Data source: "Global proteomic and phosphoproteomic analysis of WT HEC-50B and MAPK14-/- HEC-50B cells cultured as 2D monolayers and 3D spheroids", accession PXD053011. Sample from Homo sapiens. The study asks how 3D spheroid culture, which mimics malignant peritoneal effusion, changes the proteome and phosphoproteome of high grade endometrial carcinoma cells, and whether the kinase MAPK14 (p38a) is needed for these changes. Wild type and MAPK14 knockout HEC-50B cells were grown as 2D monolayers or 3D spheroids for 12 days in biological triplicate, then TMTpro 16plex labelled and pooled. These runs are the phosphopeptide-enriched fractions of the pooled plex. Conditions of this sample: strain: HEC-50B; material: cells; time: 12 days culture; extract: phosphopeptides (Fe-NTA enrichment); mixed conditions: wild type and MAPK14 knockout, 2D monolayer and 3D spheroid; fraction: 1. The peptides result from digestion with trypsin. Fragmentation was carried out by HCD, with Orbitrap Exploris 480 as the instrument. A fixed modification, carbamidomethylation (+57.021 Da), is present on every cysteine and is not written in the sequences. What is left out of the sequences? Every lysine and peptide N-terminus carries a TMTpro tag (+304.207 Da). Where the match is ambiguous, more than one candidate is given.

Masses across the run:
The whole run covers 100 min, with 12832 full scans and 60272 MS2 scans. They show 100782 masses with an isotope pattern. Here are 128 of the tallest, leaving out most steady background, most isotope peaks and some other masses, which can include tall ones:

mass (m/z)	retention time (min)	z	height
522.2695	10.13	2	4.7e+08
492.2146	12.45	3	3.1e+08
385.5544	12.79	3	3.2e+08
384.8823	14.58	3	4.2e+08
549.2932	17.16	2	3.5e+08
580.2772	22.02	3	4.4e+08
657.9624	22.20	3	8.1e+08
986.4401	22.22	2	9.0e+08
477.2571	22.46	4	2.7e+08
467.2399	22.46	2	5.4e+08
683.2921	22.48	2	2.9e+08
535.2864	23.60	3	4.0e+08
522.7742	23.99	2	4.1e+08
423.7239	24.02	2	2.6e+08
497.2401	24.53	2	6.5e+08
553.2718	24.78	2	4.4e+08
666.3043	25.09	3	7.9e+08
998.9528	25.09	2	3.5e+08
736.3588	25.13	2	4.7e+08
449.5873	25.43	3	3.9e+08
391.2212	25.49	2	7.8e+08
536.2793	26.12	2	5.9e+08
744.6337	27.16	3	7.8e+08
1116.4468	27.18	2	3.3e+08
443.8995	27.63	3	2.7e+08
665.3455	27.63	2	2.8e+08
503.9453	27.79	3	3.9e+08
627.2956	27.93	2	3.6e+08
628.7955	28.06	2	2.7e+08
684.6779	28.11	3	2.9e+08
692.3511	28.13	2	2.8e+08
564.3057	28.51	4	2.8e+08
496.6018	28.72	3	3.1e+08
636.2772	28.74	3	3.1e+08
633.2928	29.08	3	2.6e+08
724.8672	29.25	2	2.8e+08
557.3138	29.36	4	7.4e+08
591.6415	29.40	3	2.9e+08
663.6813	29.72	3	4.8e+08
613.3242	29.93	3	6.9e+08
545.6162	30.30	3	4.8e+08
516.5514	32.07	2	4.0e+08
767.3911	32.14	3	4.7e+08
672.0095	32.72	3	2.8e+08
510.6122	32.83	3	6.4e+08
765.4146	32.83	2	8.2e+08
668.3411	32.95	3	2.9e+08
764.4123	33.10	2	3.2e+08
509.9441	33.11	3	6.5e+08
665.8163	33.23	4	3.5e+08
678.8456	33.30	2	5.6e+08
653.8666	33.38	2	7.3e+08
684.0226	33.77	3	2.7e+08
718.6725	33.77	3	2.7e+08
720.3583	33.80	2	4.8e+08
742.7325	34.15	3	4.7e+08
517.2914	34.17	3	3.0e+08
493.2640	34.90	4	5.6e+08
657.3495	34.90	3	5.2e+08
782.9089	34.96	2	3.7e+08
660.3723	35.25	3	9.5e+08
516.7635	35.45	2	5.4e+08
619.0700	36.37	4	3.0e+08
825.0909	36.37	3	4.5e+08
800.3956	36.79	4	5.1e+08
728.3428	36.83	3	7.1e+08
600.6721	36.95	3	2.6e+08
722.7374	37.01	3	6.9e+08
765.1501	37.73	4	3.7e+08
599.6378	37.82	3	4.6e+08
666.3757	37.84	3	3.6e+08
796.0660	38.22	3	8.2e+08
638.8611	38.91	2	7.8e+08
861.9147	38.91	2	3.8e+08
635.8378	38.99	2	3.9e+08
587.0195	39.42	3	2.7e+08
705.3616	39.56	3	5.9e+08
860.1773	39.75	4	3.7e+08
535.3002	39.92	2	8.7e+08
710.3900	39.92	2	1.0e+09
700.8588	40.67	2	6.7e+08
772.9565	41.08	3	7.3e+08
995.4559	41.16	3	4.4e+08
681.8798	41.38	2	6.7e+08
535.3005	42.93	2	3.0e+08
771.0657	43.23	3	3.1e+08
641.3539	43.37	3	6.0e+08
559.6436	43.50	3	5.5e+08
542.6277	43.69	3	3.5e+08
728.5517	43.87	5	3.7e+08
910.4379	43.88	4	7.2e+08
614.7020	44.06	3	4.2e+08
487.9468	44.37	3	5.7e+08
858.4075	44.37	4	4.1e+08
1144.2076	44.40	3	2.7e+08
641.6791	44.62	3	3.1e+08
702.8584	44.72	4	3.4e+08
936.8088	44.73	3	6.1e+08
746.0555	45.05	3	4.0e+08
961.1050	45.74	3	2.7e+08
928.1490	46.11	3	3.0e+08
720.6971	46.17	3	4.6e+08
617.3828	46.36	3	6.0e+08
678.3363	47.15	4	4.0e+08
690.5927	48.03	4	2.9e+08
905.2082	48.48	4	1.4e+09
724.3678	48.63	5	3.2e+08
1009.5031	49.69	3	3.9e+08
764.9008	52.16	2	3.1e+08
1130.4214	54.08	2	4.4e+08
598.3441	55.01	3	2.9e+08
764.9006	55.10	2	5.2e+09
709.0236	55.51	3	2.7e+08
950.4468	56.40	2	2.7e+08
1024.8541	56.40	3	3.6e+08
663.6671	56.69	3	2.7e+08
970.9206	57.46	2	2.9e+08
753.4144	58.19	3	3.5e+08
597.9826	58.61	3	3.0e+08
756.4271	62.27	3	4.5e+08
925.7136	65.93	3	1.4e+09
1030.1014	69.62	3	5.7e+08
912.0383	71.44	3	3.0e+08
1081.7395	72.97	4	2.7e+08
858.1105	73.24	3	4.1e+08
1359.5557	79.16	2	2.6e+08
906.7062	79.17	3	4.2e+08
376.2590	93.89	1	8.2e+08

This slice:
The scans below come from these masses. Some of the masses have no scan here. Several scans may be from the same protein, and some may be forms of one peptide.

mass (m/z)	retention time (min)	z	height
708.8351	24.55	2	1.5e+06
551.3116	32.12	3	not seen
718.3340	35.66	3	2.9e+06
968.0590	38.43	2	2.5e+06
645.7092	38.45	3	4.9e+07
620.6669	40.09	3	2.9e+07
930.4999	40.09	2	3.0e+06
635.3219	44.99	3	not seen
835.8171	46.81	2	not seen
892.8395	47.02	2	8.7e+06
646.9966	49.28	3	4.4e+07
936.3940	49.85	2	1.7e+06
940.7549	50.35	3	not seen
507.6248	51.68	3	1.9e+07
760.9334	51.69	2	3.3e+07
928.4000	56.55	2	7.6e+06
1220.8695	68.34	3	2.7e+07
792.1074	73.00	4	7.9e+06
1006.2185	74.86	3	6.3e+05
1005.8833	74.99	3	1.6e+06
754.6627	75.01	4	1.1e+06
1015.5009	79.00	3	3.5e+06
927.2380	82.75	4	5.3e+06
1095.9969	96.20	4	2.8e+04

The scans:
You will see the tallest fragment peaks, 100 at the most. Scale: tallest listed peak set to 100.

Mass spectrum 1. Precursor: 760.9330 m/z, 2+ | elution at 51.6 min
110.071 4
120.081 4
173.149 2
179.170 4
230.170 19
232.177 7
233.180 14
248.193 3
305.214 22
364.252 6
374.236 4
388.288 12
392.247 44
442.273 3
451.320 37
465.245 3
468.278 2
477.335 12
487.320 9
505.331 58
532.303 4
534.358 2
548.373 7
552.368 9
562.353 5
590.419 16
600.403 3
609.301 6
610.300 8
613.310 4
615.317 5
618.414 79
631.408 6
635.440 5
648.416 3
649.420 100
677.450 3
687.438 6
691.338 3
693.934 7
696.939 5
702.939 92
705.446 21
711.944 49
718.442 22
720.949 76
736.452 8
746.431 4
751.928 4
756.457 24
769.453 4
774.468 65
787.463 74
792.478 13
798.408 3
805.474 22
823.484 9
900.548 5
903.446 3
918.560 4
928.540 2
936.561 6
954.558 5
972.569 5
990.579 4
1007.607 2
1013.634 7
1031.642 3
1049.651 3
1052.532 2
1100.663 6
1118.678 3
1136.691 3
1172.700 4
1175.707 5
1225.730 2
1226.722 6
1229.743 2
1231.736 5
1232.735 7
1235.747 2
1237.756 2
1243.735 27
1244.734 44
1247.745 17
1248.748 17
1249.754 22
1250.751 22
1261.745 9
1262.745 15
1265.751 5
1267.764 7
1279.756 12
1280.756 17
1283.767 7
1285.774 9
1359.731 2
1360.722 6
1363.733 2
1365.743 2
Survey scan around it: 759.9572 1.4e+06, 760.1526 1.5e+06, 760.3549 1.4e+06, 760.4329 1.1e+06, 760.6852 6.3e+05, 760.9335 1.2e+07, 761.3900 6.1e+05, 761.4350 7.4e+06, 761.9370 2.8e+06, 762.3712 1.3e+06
Match: SLLSS[Phospho]PTK
Match confidence: confident, 98%
Not ruled out: n/a
Annotated peaks: y3 649.420, b3 618.414, b5-H3PO4 774.468, b2 505.331, parent-H3PO4 2+ 711.944, b1 392.247, y1 451.320, tag ion 305.214, y5-H3PO4 805.474, y4-H3PO4 718.442, b4 705.446, a3 590.419, a2 477.335, y2 552.368, b2-H2O 487.320, b4-H2O 687.438, y3-H2O 631.408, a1 364.252, b7-H3PO4 972.569, parent-H2O 2+ 751.928, y6-H3PO4 918.560, y7-H3PO4 1031.642, a4 677.450, y5 903.446, b3-H2O 600.403, y4-H2O 798.408, b7-H2O 1052.532, y2-H2O 534.358

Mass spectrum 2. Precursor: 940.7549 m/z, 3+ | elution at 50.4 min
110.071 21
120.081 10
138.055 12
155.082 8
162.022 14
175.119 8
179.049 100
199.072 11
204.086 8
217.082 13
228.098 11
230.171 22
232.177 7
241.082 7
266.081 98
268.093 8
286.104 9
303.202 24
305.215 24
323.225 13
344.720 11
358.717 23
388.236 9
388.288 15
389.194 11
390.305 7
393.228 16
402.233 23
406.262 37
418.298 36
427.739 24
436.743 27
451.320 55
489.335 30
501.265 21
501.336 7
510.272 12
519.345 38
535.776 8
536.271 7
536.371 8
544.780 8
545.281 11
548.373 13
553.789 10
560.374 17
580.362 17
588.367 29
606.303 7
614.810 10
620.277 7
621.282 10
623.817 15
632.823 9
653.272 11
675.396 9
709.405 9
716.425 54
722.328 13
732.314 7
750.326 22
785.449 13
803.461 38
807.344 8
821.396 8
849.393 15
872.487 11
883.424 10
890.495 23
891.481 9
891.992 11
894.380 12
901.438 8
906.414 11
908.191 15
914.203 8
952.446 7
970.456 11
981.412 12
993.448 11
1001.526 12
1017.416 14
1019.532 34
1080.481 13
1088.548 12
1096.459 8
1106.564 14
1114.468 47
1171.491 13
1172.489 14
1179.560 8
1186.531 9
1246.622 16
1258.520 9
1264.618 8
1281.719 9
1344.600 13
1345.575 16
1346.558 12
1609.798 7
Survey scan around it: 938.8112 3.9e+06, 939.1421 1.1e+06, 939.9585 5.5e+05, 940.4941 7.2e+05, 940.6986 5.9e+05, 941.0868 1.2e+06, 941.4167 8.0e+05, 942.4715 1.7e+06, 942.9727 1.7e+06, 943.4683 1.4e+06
Match: TLS[Phospho]QSSESGTLSSGPPGHTMEVSC
Match confidence: confident, 99%
Not ruled out: n/a
Annotated peaks: y1 179.049, y2 266.081, b4-H3PO4 716.425, y10 1114.468, b5-H3PO4 803.461, b2 519.345, b1 406.262, b7-H3PO4 1019.532, b3-H3PO4 588.367, tag ion 305.215, b6-H3PO4 890.495, H immonium 110.071, y9 1017.416, b8-H3PO4 1106.564, y11 isotope 1172.489, y11 1171.491, b10-H2O 1344.600, b6-H2O 970.456, int PPGH 389.194, int PGHTME 653.272, b5-H2O 883.424, int PPGHTM 621.282, y12 1258.520, b8-H2O 1186.531, b21-H3PO4 2+ 1179.560, b5 901.438, y10-H2O 1096.459, b2-H2O 501.336

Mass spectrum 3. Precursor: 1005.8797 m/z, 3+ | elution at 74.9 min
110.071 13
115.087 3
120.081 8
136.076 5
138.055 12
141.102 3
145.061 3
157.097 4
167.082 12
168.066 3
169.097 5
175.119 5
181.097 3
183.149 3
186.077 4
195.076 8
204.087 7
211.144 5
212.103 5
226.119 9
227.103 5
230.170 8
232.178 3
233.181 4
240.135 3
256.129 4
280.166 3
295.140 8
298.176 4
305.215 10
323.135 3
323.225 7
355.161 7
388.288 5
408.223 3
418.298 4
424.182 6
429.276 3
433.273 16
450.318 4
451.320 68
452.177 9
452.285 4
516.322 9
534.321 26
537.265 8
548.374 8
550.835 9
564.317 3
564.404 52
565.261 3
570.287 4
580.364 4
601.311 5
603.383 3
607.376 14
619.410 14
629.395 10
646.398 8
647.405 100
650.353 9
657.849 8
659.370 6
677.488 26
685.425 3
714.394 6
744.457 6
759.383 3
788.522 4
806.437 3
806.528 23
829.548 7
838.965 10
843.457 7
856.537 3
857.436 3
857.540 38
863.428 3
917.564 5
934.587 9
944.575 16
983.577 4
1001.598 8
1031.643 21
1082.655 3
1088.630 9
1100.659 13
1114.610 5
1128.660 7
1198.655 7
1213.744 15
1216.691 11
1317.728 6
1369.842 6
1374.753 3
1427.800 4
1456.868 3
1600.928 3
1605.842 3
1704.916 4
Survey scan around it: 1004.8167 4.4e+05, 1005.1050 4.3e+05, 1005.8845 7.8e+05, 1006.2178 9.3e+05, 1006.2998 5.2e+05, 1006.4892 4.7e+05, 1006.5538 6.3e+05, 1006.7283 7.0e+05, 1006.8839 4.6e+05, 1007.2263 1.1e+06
Match: QTLPISGSQTGSSGVIS[Phospho]PQELLK
Match confidence: confident, 99%
Not ruled out: n/a
Annotated peaks: b3 647.405, y1 451.320, y2 564.404, b5 857.540, y3 677.488, b2 534.321, y4 806.528, y6 1031.643, b6 944.575, b1 433.273, y8-H3PO4 1213.744, y8-H3PO4 2+ 607.376, a3 619.410, y7-H3PO4 1100.659, b9 1216.691, b3-H2O 629.395, tag ion 305.215, b8 1088.630, y5 934.587, int PQ 226.119, y6 2+ 516.322, y7-H3PO4 2+ 550.835, b7 1001.598, int PQE 355.161, a5 829.548, b10 1317.728, b4 744.457, y10-H3PO4 1369.842, y5-NH3 917.564, int LP 211.144, int PIS 298.176, b15 1704.916, b7-H2O 983.577, int GV 157.097, y4-H2O 788.522, int PISGSQ 570.287, y11-H3PO4 1456.868, int SG 145.061, int PIS-H2O 280.166, y10-H3PO4 2+ 685.425, b11 1374.753, b14 1605.842, int LP-CO 183.149, y13-H3PO4 1600.928

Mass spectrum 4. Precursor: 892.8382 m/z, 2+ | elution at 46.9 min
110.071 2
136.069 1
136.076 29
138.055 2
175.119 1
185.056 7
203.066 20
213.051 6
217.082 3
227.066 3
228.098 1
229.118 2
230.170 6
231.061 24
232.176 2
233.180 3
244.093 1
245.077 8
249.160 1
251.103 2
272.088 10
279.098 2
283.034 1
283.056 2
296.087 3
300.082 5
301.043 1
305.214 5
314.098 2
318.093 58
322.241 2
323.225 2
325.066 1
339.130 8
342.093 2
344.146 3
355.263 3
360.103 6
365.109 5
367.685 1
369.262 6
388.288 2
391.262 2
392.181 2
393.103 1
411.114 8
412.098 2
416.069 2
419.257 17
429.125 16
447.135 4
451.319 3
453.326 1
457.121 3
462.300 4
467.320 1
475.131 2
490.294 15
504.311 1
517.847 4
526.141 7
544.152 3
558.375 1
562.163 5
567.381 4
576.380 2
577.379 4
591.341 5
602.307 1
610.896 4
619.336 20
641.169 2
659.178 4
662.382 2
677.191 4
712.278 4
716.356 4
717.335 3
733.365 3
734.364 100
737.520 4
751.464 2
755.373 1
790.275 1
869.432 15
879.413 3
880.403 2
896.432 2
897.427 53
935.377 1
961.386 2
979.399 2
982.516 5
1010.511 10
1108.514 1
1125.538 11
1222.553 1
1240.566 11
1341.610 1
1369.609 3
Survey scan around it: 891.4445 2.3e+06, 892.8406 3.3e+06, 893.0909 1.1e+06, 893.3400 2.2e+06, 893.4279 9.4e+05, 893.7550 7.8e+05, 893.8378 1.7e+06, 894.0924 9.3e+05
Match: NAEDYLDDEDS[Phospho]D
Match confidence: confident, 99%
Not ruled out: n/a
Annotated peaks: b4 734.364, y3-H3PO4 318.093, b5 897.427, Y immonium 136.076, int DD 231.061, y2-H3PO4 203.066, b3 619.336, b1 419.257, a5 869.432, b2 490.294, b7 1125.538, b8 1240.566, b6 1010.511, int ED 245.077, int DDE 360.103, a6 982.516, tag ion 305.214, y5-H3PO4 562.163, a3 591.341, y6-H3PO4 677.191, y4-H3PO4 447.135, a2 462.300, b4-H2O 716.356, int ED-CO 217.082, int LDD 344.146, int ED-H2O 227.066, b4-NH3 717.335, b5-H2O 879.413, b9 1369.609, a1 391.262, int DY-CO 251.103, int DDE-H2O 342.093, y3 416.069, int DDED 475.131, int LD 229.118, int DY 279.098, b5-NH3 880.403, int DYL 392.181, b7-NH3 1108.514, y7-H3PO4 790.275, b8-H2O 1222.553, y2 301.043, a9 1341.610, y2-H2O 283.034, b3-NH3 602.307

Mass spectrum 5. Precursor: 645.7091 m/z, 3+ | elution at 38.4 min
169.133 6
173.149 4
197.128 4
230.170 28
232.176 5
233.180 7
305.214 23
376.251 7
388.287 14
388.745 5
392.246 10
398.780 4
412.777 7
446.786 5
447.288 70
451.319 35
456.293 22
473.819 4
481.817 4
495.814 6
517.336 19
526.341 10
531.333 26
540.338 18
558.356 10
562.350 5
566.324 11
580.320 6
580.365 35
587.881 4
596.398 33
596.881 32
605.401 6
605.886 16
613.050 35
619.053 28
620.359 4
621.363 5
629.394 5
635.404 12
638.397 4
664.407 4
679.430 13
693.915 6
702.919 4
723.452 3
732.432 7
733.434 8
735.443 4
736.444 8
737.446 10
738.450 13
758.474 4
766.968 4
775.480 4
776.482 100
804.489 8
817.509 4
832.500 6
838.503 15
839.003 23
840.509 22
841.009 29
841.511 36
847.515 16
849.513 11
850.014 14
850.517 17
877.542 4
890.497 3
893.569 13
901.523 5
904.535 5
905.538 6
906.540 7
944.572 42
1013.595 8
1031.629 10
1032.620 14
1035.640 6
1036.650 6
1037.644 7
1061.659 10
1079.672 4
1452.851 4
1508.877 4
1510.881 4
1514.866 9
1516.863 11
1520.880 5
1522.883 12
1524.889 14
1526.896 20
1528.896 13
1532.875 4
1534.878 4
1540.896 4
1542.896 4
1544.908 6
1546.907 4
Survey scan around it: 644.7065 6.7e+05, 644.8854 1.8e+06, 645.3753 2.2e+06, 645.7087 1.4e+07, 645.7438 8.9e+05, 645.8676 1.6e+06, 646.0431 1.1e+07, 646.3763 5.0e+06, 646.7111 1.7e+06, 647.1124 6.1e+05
Match: SKS[Phospho]PAPVEK
Match confidence: confident, 99%
Not ruled out: n/a
Annotated peaks: y4 776.482, b3-H3PO4 2+ 447.288, y6 944.572, y1 451.319, parent-H3PO4 3+ 613.050, y2 580.365, b5-H3PO4 2+ 531.333, tag ion 305.214, y5 847.515, b3-H3PO4 893.569, y3 679.430, b5-H3PO4 1061.659, b1 392.246, y7-H3PO4 1013.595, b2 2+ 412.777, b8-H3PO4 2+ 693.915, b4-H3PO4 2+ 495.814, b5 2+ 580.320, b7-H3PO4 2+ 629.394, y2-H2O 562.350, y4 2+ 388.745, y4-H2O 758.474, y8-H3PO4 2+ 723.452

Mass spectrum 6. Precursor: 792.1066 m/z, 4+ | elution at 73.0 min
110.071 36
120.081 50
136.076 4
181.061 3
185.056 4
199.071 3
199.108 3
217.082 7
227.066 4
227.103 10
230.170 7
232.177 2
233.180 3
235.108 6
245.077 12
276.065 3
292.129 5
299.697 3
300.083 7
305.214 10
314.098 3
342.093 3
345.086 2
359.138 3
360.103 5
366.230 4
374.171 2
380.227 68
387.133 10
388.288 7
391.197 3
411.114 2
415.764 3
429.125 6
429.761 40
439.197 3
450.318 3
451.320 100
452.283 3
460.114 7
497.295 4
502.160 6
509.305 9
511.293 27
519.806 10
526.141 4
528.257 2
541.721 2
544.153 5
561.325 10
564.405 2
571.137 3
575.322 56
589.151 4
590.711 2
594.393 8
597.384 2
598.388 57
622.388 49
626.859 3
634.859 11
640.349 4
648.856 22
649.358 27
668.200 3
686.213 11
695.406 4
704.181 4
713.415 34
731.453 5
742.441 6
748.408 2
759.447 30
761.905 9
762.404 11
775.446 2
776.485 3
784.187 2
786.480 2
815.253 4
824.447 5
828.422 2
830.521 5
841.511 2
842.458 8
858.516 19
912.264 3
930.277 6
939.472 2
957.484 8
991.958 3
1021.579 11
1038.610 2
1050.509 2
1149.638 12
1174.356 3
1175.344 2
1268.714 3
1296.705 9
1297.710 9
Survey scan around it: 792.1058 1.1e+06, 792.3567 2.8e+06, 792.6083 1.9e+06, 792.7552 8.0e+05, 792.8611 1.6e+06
Match: FGIHVYQFPECDS[Phospho]DEDEDFK
Match confidence: confident, 99%
Not ruled out: n/a
Annotated peaks: y1 451.320, b4 2+ 380.227, y2 598.388, b7 2+ 575.322, F immonium 120.081, b3 622.388, b5 2+ 429.761, H immonium 110.071, y3 713.415, b4 759.447, b8 2+ isotope 649.358, b6 2+ 511.293, b8 2+ 648.856, b5 858.516, int DE 245.077, b7 1149.638, b6 1021.579, b10 2+ isotope 762.404, int PEC 387.133, int PE 227.103, tag ion 305.214, b8 isotope 1297.710, b2 509.305, b10 2+ 761.905, b8 1296.705, y5 957.484, y4 842.458, a3 594.393, int DE-CO 217.082, int PECD 502.160, y4-H2O 824.447, a4 731.453, a5 830.521, int YQ 292.129, int DED 360.103, Y immonium 136.076, int DE-H2O 227.066, y3-H2O 695.406, b8-NH3 2+ 640.349, int VYQ 391.197, a8 1268.714, int DED-H2O 342.093, y2 2+ 299.697, int PE-CO 199.108, b1 452.283, int YQF 439.197, int CD 276.065, int FPE 374.171, y5-H2O 939.472, int PECDS[Phospho]D 784.187, int HVYQ 528.257

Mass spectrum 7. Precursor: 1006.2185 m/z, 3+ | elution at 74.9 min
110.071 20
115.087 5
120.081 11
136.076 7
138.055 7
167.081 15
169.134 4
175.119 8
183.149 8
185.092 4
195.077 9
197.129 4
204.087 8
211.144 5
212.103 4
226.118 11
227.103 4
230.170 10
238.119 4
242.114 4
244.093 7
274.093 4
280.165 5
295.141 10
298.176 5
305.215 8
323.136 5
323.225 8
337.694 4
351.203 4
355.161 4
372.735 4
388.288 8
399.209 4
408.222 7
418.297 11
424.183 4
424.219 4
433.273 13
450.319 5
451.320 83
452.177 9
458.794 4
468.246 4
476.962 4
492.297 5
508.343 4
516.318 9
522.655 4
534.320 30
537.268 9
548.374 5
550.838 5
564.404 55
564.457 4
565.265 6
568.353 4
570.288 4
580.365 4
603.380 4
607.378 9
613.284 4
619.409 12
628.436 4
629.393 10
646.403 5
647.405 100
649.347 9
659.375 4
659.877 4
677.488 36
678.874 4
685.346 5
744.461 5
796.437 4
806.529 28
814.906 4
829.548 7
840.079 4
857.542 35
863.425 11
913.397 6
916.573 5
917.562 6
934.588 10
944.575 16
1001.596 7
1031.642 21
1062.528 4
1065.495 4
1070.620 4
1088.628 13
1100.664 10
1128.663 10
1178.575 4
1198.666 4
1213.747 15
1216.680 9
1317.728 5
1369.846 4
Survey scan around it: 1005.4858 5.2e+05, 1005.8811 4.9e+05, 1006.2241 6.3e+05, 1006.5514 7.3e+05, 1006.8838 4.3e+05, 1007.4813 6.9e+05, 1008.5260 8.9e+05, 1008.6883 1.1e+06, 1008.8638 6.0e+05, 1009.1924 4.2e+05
Match: QTLPISGSQTGSSGVIS[Phospho]PQELLK with an M+1 precursor
Match confidence: confident, 99%
Not ruled out: n/a
Annotated peaks: b3 647.405, y1 451.320, y2 564.404, y3 677.488, b5 857.542, b2 534.320, y4 806.529, y6 1031.642, b6 944.575, y8-H3PO4 1213.747, b8 1088.628, b1 433.273, a3 619.409, int PQ 226.118, y7-H3PO4 1100.664, y5 934.588, b3-H2O 629.393, y8-H3PO4 2+ 607.378, b9 1216.680, tag ion 305.215, int LP-CO 183.149, b7 1001.596, a5 829.548, y5-NH3 917.562, b4 744.461, b10 1317.728, int PIS-H2O 280.165, int PIS 298.176, int LP 211.144, y7-H3PO4 2+ 550.838, y5-H2O 916.573, int PQEL 468.246, b8-H2O 1070.620, int PISGSQ 570.288, y10-H3PO4 1369.846, int PQE 355.161, y5-H2O 2+ 458.794, b9-H2O 1198.666

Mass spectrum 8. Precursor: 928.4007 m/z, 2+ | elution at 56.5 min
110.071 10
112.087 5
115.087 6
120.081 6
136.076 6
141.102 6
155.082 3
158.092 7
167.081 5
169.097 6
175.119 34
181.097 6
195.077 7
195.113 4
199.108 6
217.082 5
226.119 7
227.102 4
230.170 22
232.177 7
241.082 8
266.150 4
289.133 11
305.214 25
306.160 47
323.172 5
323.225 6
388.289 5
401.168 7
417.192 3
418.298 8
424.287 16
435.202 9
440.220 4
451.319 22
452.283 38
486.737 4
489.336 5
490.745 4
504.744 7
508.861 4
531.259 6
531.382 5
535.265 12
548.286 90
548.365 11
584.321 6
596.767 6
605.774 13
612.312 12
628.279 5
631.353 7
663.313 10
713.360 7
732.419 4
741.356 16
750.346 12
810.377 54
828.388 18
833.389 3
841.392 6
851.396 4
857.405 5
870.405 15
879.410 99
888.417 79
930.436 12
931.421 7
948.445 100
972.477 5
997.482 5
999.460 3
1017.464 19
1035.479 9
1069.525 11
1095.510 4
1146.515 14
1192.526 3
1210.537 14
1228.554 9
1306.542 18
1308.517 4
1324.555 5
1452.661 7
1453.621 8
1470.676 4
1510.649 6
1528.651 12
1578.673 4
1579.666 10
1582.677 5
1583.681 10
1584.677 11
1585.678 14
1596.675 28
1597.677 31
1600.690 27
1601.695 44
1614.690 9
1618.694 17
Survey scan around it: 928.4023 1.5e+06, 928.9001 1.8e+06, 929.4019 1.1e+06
Match: FCES[Phospho]PTSDLEMR
Match confidence: confident, 99%
Not ruled out: n/a
Annotated peaks: y8 948.445, parent-H3PO4 2+ 879.410, y4 548.286, b4-H3PO4 810.377, y2 306.160, b1 452.283, y1 175.119, tag ion 305.214, y9-H3PO4 1017.464, y11-H3PO4 1306.542, b3 741.356, a1 424.287, y10-H3PO4 1146.515, b8-H3PO4 1210.537, b2 612.312, y6 750.346, y8-H2O 930.436, y2-NH3 289.133, y5 663.313, y3 435.202, y1-NH3 158.092, a3 713.360, y8-NH3 931.421, int PTSD 401.168, b10-H3PO4 1452.661, int PT-H2O 181.097, a2 584.321, F immonium 120.081, int PT 199.108, y4-NH3 531.259, R-NH3 immonium 112.087, y7 851.396, b8 1308.517, b7-H3PO4 1095.510, y3-H2O 417.192, y7-H2O 833.389

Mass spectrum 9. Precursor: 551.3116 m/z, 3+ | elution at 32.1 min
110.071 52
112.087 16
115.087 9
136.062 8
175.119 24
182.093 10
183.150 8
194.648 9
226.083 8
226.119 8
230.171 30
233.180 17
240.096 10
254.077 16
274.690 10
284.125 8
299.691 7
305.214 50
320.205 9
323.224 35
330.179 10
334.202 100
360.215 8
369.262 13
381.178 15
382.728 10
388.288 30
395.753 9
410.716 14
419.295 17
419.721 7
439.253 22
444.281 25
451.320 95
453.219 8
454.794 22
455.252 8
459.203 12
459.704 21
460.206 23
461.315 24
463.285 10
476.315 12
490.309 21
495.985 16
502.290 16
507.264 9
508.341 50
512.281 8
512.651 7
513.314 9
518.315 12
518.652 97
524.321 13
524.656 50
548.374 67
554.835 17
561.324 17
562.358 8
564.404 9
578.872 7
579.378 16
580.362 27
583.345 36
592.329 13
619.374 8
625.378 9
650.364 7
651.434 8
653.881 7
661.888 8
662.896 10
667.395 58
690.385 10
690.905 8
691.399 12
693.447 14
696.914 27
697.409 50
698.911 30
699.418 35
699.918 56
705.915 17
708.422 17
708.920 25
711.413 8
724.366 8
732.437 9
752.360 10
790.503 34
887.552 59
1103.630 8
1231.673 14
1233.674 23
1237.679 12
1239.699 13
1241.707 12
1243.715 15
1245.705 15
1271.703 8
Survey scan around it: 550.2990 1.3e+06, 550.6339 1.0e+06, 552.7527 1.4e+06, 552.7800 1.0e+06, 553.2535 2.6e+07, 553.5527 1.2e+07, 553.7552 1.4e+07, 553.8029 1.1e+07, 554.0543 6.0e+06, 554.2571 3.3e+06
Match: RHS[Phospho]PPIEK
Match confidence: confident, 99%
Not ruled out: n/a
Annotated peaks: b3-H3PO4 2+ 334.202, parent-H3PO4 3+ 518.652, y1 451.320, y5 887.552, b3-H3PO4 667.395, H immonium 110.071, tag ion 305.214, y4 790.503, y2 580.362, y5 2+ 444.281, b1 461.315, R-NH3 immonium 112.087, y3 693.447, b4-H3PO4 2+ 382.728, y4 2+ 395.753, y2-H2O 562.358, b7-H3PO4 1103.630, b2 2+ 299.691

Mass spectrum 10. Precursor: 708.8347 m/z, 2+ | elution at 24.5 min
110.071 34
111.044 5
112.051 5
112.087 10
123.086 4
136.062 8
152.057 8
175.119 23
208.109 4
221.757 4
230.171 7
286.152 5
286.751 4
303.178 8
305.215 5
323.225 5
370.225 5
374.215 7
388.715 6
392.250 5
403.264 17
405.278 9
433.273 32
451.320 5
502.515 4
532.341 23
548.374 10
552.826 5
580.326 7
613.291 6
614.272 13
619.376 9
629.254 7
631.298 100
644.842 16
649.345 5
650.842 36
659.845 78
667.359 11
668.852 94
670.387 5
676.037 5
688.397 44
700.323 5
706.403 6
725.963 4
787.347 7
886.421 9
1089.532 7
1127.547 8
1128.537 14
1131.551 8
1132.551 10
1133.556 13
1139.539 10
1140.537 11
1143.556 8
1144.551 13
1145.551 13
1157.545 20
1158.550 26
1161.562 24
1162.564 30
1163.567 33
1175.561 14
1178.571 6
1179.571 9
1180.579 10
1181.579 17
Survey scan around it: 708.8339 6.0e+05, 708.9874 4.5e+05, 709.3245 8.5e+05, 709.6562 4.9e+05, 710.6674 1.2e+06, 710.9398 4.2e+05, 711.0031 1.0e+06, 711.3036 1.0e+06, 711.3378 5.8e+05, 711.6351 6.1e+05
Match: QVSS[Phospho]PCAQR
Match confidence: confident, 99%
Not ruled out: n/a
Annotated peaks: y5 631.298, parent-H3PO4 2+ 659.845, b4-H3PO4 688.397, b1 433.273, b2 532.341, y1 175.119, y5-NH3 614.272, R-NH3 immonium 112.087, y8-H3PO4 886.421, a1 405.278, b3 619.376, y2 303.178, y3 374.215, y7-H3PO4 787.347, parent-NH3 2+ 700.323, tag ion 305.215, y2-NH3 286.152

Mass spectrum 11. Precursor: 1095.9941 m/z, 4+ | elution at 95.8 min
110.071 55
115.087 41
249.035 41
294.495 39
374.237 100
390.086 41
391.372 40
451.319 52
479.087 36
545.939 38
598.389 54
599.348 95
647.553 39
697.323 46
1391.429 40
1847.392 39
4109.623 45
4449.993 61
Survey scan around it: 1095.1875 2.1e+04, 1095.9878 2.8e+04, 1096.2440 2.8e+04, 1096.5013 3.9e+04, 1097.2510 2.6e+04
Match: unassigned

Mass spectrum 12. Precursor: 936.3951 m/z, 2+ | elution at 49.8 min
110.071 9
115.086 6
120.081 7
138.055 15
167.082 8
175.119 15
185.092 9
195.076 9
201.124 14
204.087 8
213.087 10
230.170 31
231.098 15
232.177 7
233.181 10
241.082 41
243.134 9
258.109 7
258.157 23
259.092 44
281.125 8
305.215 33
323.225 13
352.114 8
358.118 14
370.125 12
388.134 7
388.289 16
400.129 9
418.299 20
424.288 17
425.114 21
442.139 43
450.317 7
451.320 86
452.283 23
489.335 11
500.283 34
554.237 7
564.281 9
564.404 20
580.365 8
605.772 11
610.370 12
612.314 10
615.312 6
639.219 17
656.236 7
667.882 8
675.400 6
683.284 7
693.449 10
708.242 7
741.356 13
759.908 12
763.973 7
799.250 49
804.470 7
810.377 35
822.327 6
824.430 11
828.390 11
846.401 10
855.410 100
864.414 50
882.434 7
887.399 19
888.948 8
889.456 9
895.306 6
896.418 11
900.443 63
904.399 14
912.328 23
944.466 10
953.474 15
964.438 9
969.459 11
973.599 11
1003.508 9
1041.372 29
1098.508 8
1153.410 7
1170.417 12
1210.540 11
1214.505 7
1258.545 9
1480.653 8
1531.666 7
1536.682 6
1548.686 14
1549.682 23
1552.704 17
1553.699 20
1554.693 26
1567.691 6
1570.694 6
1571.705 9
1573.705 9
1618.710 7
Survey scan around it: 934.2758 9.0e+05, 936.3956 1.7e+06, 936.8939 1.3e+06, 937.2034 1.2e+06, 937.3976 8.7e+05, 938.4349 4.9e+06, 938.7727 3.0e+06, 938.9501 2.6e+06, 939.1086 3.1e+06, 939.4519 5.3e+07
Against scan 8, this peptide measures about 15.99 Da heavier. Shared peaks include that scan's b1, b2, b3 and y1. Moved by the same mass: that scan's y4 to 564.281, y8 to 964.438.
Match: FCES[Phospho]PTSDLEM[Oxidation]R
Match confidence: likely, 80%
Not ruled out: FCESPTS[Phospho]DLEM[Oxidation]R (unlikely, 5%)
The fragments leave the site open.
Annotated peaks (top candidate): y8-CH4SO 900.443, b4-H3PO4 810.377, y4-CH4SO 500.283, tag ion 305.215, b1 452.283, y2-CH4SO 258.157, a1 424.288, y1 175.119, parent-CH4SO 2+ 904.399, b3 741.356, b8-H3PO4 1210.540, b2 612.314, y4 564.281, y8 964.438, F immonium 120.081, y5-CH4SO 615.312

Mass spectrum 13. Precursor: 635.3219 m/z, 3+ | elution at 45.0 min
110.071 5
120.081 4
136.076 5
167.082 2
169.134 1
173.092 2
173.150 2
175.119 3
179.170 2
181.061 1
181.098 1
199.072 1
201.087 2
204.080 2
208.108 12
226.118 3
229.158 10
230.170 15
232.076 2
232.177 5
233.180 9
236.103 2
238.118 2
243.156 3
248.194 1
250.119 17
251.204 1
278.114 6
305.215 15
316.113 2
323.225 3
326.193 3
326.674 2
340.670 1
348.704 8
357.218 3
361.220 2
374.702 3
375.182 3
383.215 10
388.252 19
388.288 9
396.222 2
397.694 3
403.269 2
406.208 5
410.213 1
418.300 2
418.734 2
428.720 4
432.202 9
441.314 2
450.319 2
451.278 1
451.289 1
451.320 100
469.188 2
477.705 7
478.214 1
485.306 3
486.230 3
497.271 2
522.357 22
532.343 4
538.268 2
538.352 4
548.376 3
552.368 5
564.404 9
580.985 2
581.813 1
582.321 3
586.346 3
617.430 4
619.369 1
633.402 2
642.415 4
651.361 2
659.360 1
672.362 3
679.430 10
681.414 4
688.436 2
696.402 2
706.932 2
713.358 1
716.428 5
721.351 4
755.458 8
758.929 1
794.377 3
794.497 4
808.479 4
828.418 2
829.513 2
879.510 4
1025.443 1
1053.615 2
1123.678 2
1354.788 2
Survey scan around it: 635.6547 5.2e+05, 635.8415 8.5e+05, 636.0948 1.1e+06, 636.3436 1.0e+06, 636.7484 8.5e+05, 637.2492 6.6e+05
Match: T[Phospho]PPNCAAEDIK
Match confidence: confident, 99%
Not ruled out: n/a
Annotated peaks: y1 451.320, tag ion 305.215, y3 679.430, y2 564.404, y4 808.479, y5 879.510, b1 486.230, b4 794.377, b2-H3PO4 485.306, b4-H3PO4 696.402, int AED 316.113, int PPNC 469.188, b6 1025.443

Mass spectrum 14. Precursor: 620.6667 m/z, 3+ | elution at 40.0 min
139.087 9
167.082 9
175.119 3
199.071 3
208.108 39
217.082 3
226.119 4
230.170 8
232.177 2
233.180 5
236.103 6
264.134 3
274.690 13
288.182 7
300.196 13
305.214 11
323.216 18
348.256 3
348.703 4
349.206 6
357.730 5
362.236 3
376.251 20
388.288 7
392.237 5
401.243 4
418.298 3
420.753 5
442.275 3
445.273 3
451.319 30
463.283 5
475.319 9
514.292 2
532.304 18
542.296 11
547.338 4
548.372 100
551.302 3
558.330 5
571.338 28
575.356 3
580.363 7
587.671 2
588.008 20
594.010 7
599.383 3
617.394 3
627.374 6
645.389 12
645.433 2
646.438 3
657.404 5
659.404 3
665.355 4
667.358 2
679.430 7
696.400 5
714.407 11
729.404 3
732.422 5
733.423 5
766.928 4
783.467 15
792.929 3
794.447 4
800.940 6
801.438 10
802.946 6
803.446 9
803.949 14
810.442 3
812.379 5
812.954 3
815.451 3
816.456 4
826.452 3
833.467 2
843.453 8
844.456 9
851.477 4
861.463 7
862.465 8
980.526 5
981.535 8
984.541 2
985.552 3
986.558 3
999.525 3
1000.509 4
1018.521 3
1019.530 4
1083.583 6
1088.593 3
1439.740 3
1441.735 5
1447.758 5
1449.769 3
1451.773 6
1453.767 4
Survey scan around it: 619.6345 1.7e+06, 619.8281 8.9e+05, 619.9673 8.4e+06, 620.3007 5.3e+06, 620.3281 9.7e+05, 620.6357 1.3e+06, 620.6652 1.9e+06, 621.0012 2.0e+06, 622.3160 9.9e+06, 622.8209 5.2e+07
Match: NRVPS[Phospho]AGDVEK
Match confidence: confident, 99%
Not ruled out: n/a
Annotated peaks: y1 451.319, parent-H3PO4 3+ 588.008, b8-H3PO4 2+ 542.296, tag ion 305.214, b2 2+ 288.182, y3 679.430, y2 580.363, b8-H3PO4 1083.583, b5-H3PO4 2+ 420.753, b2-NH3 558.330, b3-NH3 657.404, y10 1441.735, y5 851.477, y8-H3PO4 1088.593, b2 575.356, y5-H2O 833.467

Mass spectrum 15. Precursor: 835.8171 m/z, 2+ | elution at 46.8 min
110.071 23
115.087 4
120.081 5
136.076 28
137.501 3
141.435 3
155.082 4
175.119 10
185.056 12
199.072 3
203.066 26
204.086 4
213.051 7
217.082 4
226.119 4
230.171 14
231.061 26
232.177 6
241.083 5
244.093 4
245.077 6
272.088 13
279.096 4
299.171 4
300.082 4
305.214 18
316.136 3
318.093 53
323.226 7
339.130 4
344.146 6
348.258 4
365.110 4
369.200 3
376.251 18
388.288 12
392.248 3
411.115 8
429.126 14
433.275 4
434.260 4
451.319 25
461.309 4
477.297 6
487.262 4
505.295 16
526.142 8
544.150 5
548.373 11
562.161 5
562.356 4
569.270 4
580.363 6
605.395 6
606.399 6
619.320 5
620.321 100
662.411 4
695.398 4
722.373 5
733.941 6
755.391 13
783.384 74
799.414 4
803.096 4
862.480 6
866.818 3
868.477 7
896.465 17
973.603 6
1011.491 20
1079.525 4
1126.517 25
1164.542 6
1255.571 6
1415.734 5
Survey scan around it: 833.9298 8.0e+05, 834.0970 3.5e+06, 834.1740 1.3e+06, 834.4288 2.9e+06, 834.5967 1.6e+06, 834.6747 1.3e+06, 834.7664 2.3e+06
Against scan 4, the neutral mass is about 114.04 Da lighter. Moved by the same mass: that scan's b2 to 376.251 (b1 here), b3 to 505.295 (b2 here), b4 to 620.321 (b3 here), b5 to 783.384 (b4 here), b6 to 896.465 (b5 here).
Match: AEDYLDDEDS[Phospho]D
Match confidence: confident, 99%
Not ruled out: n/a
Annotated peaks: b3 620.321, b4 783.384, y3-H3PO4 318.093, Y immonium 136.076, int DD 231.061, y2-H3PO4 203.066, b7 1126.517, b6 1011.491, b1 376.251, tag ion 305.214, b5 896.465, b2 505.295, a4 755.391, a5 868.477, int ED 245.077, int LDD 344.146, a2 477.297, b8 1255.571, y5-H3PO4 562.161, a1 348.258, int ED-CO 217.082, int DY 279.096

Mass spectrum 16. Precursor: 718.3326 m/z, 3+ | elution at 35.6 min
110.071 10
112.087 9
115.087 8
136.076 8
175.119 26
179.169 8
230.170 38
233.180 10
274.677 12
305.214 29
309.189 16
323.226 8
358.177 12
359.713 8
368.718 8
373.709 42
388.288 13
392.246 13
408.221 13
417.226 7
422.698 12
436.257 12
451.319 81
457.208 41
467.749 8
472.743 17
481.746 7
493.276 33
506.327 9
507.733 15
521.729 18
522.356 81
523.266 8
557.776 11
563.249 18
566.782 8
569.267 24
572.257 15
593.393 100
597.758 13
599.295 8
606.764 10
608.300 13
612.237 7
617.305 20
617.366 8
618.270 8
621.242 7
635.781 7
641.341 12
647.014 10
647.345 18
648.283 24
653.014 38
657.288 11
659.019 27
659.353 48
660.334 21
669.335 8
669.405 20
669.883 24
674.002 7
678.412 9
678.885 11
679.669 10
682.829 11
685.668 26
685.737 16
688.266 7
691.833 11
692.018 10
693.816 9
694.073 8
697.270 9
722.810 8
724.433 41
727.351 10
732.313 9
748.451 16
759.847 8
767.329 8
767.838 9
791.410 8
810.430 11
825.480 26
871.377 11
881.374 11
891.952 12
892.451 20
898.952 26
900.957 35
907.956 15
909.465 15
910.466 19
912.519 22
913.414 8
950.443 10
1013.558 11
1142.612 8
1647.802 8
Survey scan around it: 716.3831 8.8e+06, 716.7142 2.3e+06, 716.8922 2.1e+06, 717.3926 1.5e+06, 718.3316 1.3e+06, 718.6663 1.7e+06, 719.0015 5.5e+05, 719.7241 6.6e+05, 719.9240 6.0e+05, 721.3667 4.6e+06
Match: SRS[Phospho]ES[Phospho]ETSTMAAK
Match confidence: confident, 98%
Not ruled out: n/a
Annotated peaks: y3 593.393, y1 451.319, y2 522.356, b4-H3PO4 2+ 373.709, b5-H3PO4 2+ 457.208, y4 724.433, tag ion 305.214, y5 825.480, parent-H3PO4 3+ 685.668, y6 912.519, b6-H3PO4 2+ 521.729, b3-H3PO4 2+ 309.189, b7-H3PO4 2+ 572.257, b1 392.246, b3 2+ 358.177, b2 2+ 274.677, b4 2+ 422.698, y7 1013.558, y12 2+ 881.374, R-NH3 immonium 112.087, b11-H3PO4 2+ isotope 767.838, b5-H3PO4 913.414, b11-H3PO4 2+ 767.329, b3-H3PO4 617.366, y8 1142.612, b7-H2O 2+ 612.237, b7 2+ 621.242

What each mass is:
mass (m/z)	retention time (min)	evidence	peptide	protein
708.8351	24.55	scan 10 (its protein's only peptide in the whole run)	QVSS[Phospho]PCAQR	SANBR (rests on one peptide)
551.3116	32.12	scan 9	RHS[Phospho]PPIEK	DCP1B
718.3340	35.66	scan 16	SRS[Phospho]ES[Phospho]ETSTMAAK	ARK2N
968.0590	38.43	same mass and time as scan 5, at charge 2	SKS[Phospho]PAPVEK	ZNF608
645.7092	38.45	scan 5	SKS[Phospho]PAPVEK	ZNF608
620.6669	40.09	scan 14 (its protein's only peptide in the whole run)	NRVPS[Phospho]AGDVEK	TOMM34 (rests on one peptide)
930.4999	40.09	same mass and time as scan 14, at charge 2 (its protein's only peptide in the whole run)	NRVPS[Phospho]AGDVEK	TOMM34 (rests on one peptide)
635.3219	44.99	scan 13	T[Phospho]PPNCAAEDIK	ZNF608
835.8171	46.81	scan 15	AEDYLDDEDS[Phospho]D	OSTF1
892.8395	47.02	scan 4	NAEDYLDDEDS[Phospho]D	OSTF1
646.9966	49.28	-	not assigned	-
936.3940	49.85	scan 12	FCES[Phospho]PTSDLEM[Oxidation]R (site uncertain)	ZNF608
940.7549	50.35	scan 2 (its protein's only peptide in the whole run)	TLS[Phospho]QSSESGTLSSGPPGHTMEVSC	NDRG2 (rests on one peptide)
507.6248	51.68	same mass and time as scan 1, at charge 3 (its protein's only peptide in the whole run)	SLLSS[Phospho]PTK	AKAP1 (rests on one peptide)
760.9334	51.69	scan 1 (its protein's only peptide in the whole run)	SLLSS[Phospho]PTK	AKAP1 (rests on one peptide)
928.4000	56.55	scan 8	FCES[Phospho]PTSDLEMR	ZNF608
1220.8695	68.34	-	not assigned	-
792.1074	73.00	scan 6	FGIHVYQFPECDS[Phospho]DEDEDFK	SEPTIN5
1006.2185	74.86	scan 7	QTLPISGSQTGSSGVIS[Phospho]PQELLK with an M+1 precursor	DCP1B
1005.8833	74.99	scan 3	QTLPISGSQTGSSGVIS[Phospho]PQELLK	DCP1B
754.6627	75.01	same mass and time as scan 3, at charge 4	QTLPISGSQTGSSGVIS[Phospho]PQELLK	DCP1B
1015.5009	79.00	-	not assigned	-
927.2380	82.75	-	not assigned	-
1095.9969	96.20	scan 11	not assigned	-

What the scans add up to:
- Scans 3, 7 and 9: 2 peptides of mRNA-decapping enzyme 1B (DCP1B, Q8IZD4). These scans cover residues 281-288 and 432-454 of its 617 residues.
- Scans 4 and 15: 2 peptides of Osteoclast-stimulating factor 1 (OSTF1, Q92882). These scans cover residues 203-214 of its 214 residues.
- Scans 5, 8, 12 and 13: 3 peptides of Zinc finger protein 608 (ZNF608, Q9ULD9). These scans cover residues 418-429, 481-491 and 1428-1436 of its 1512 residues.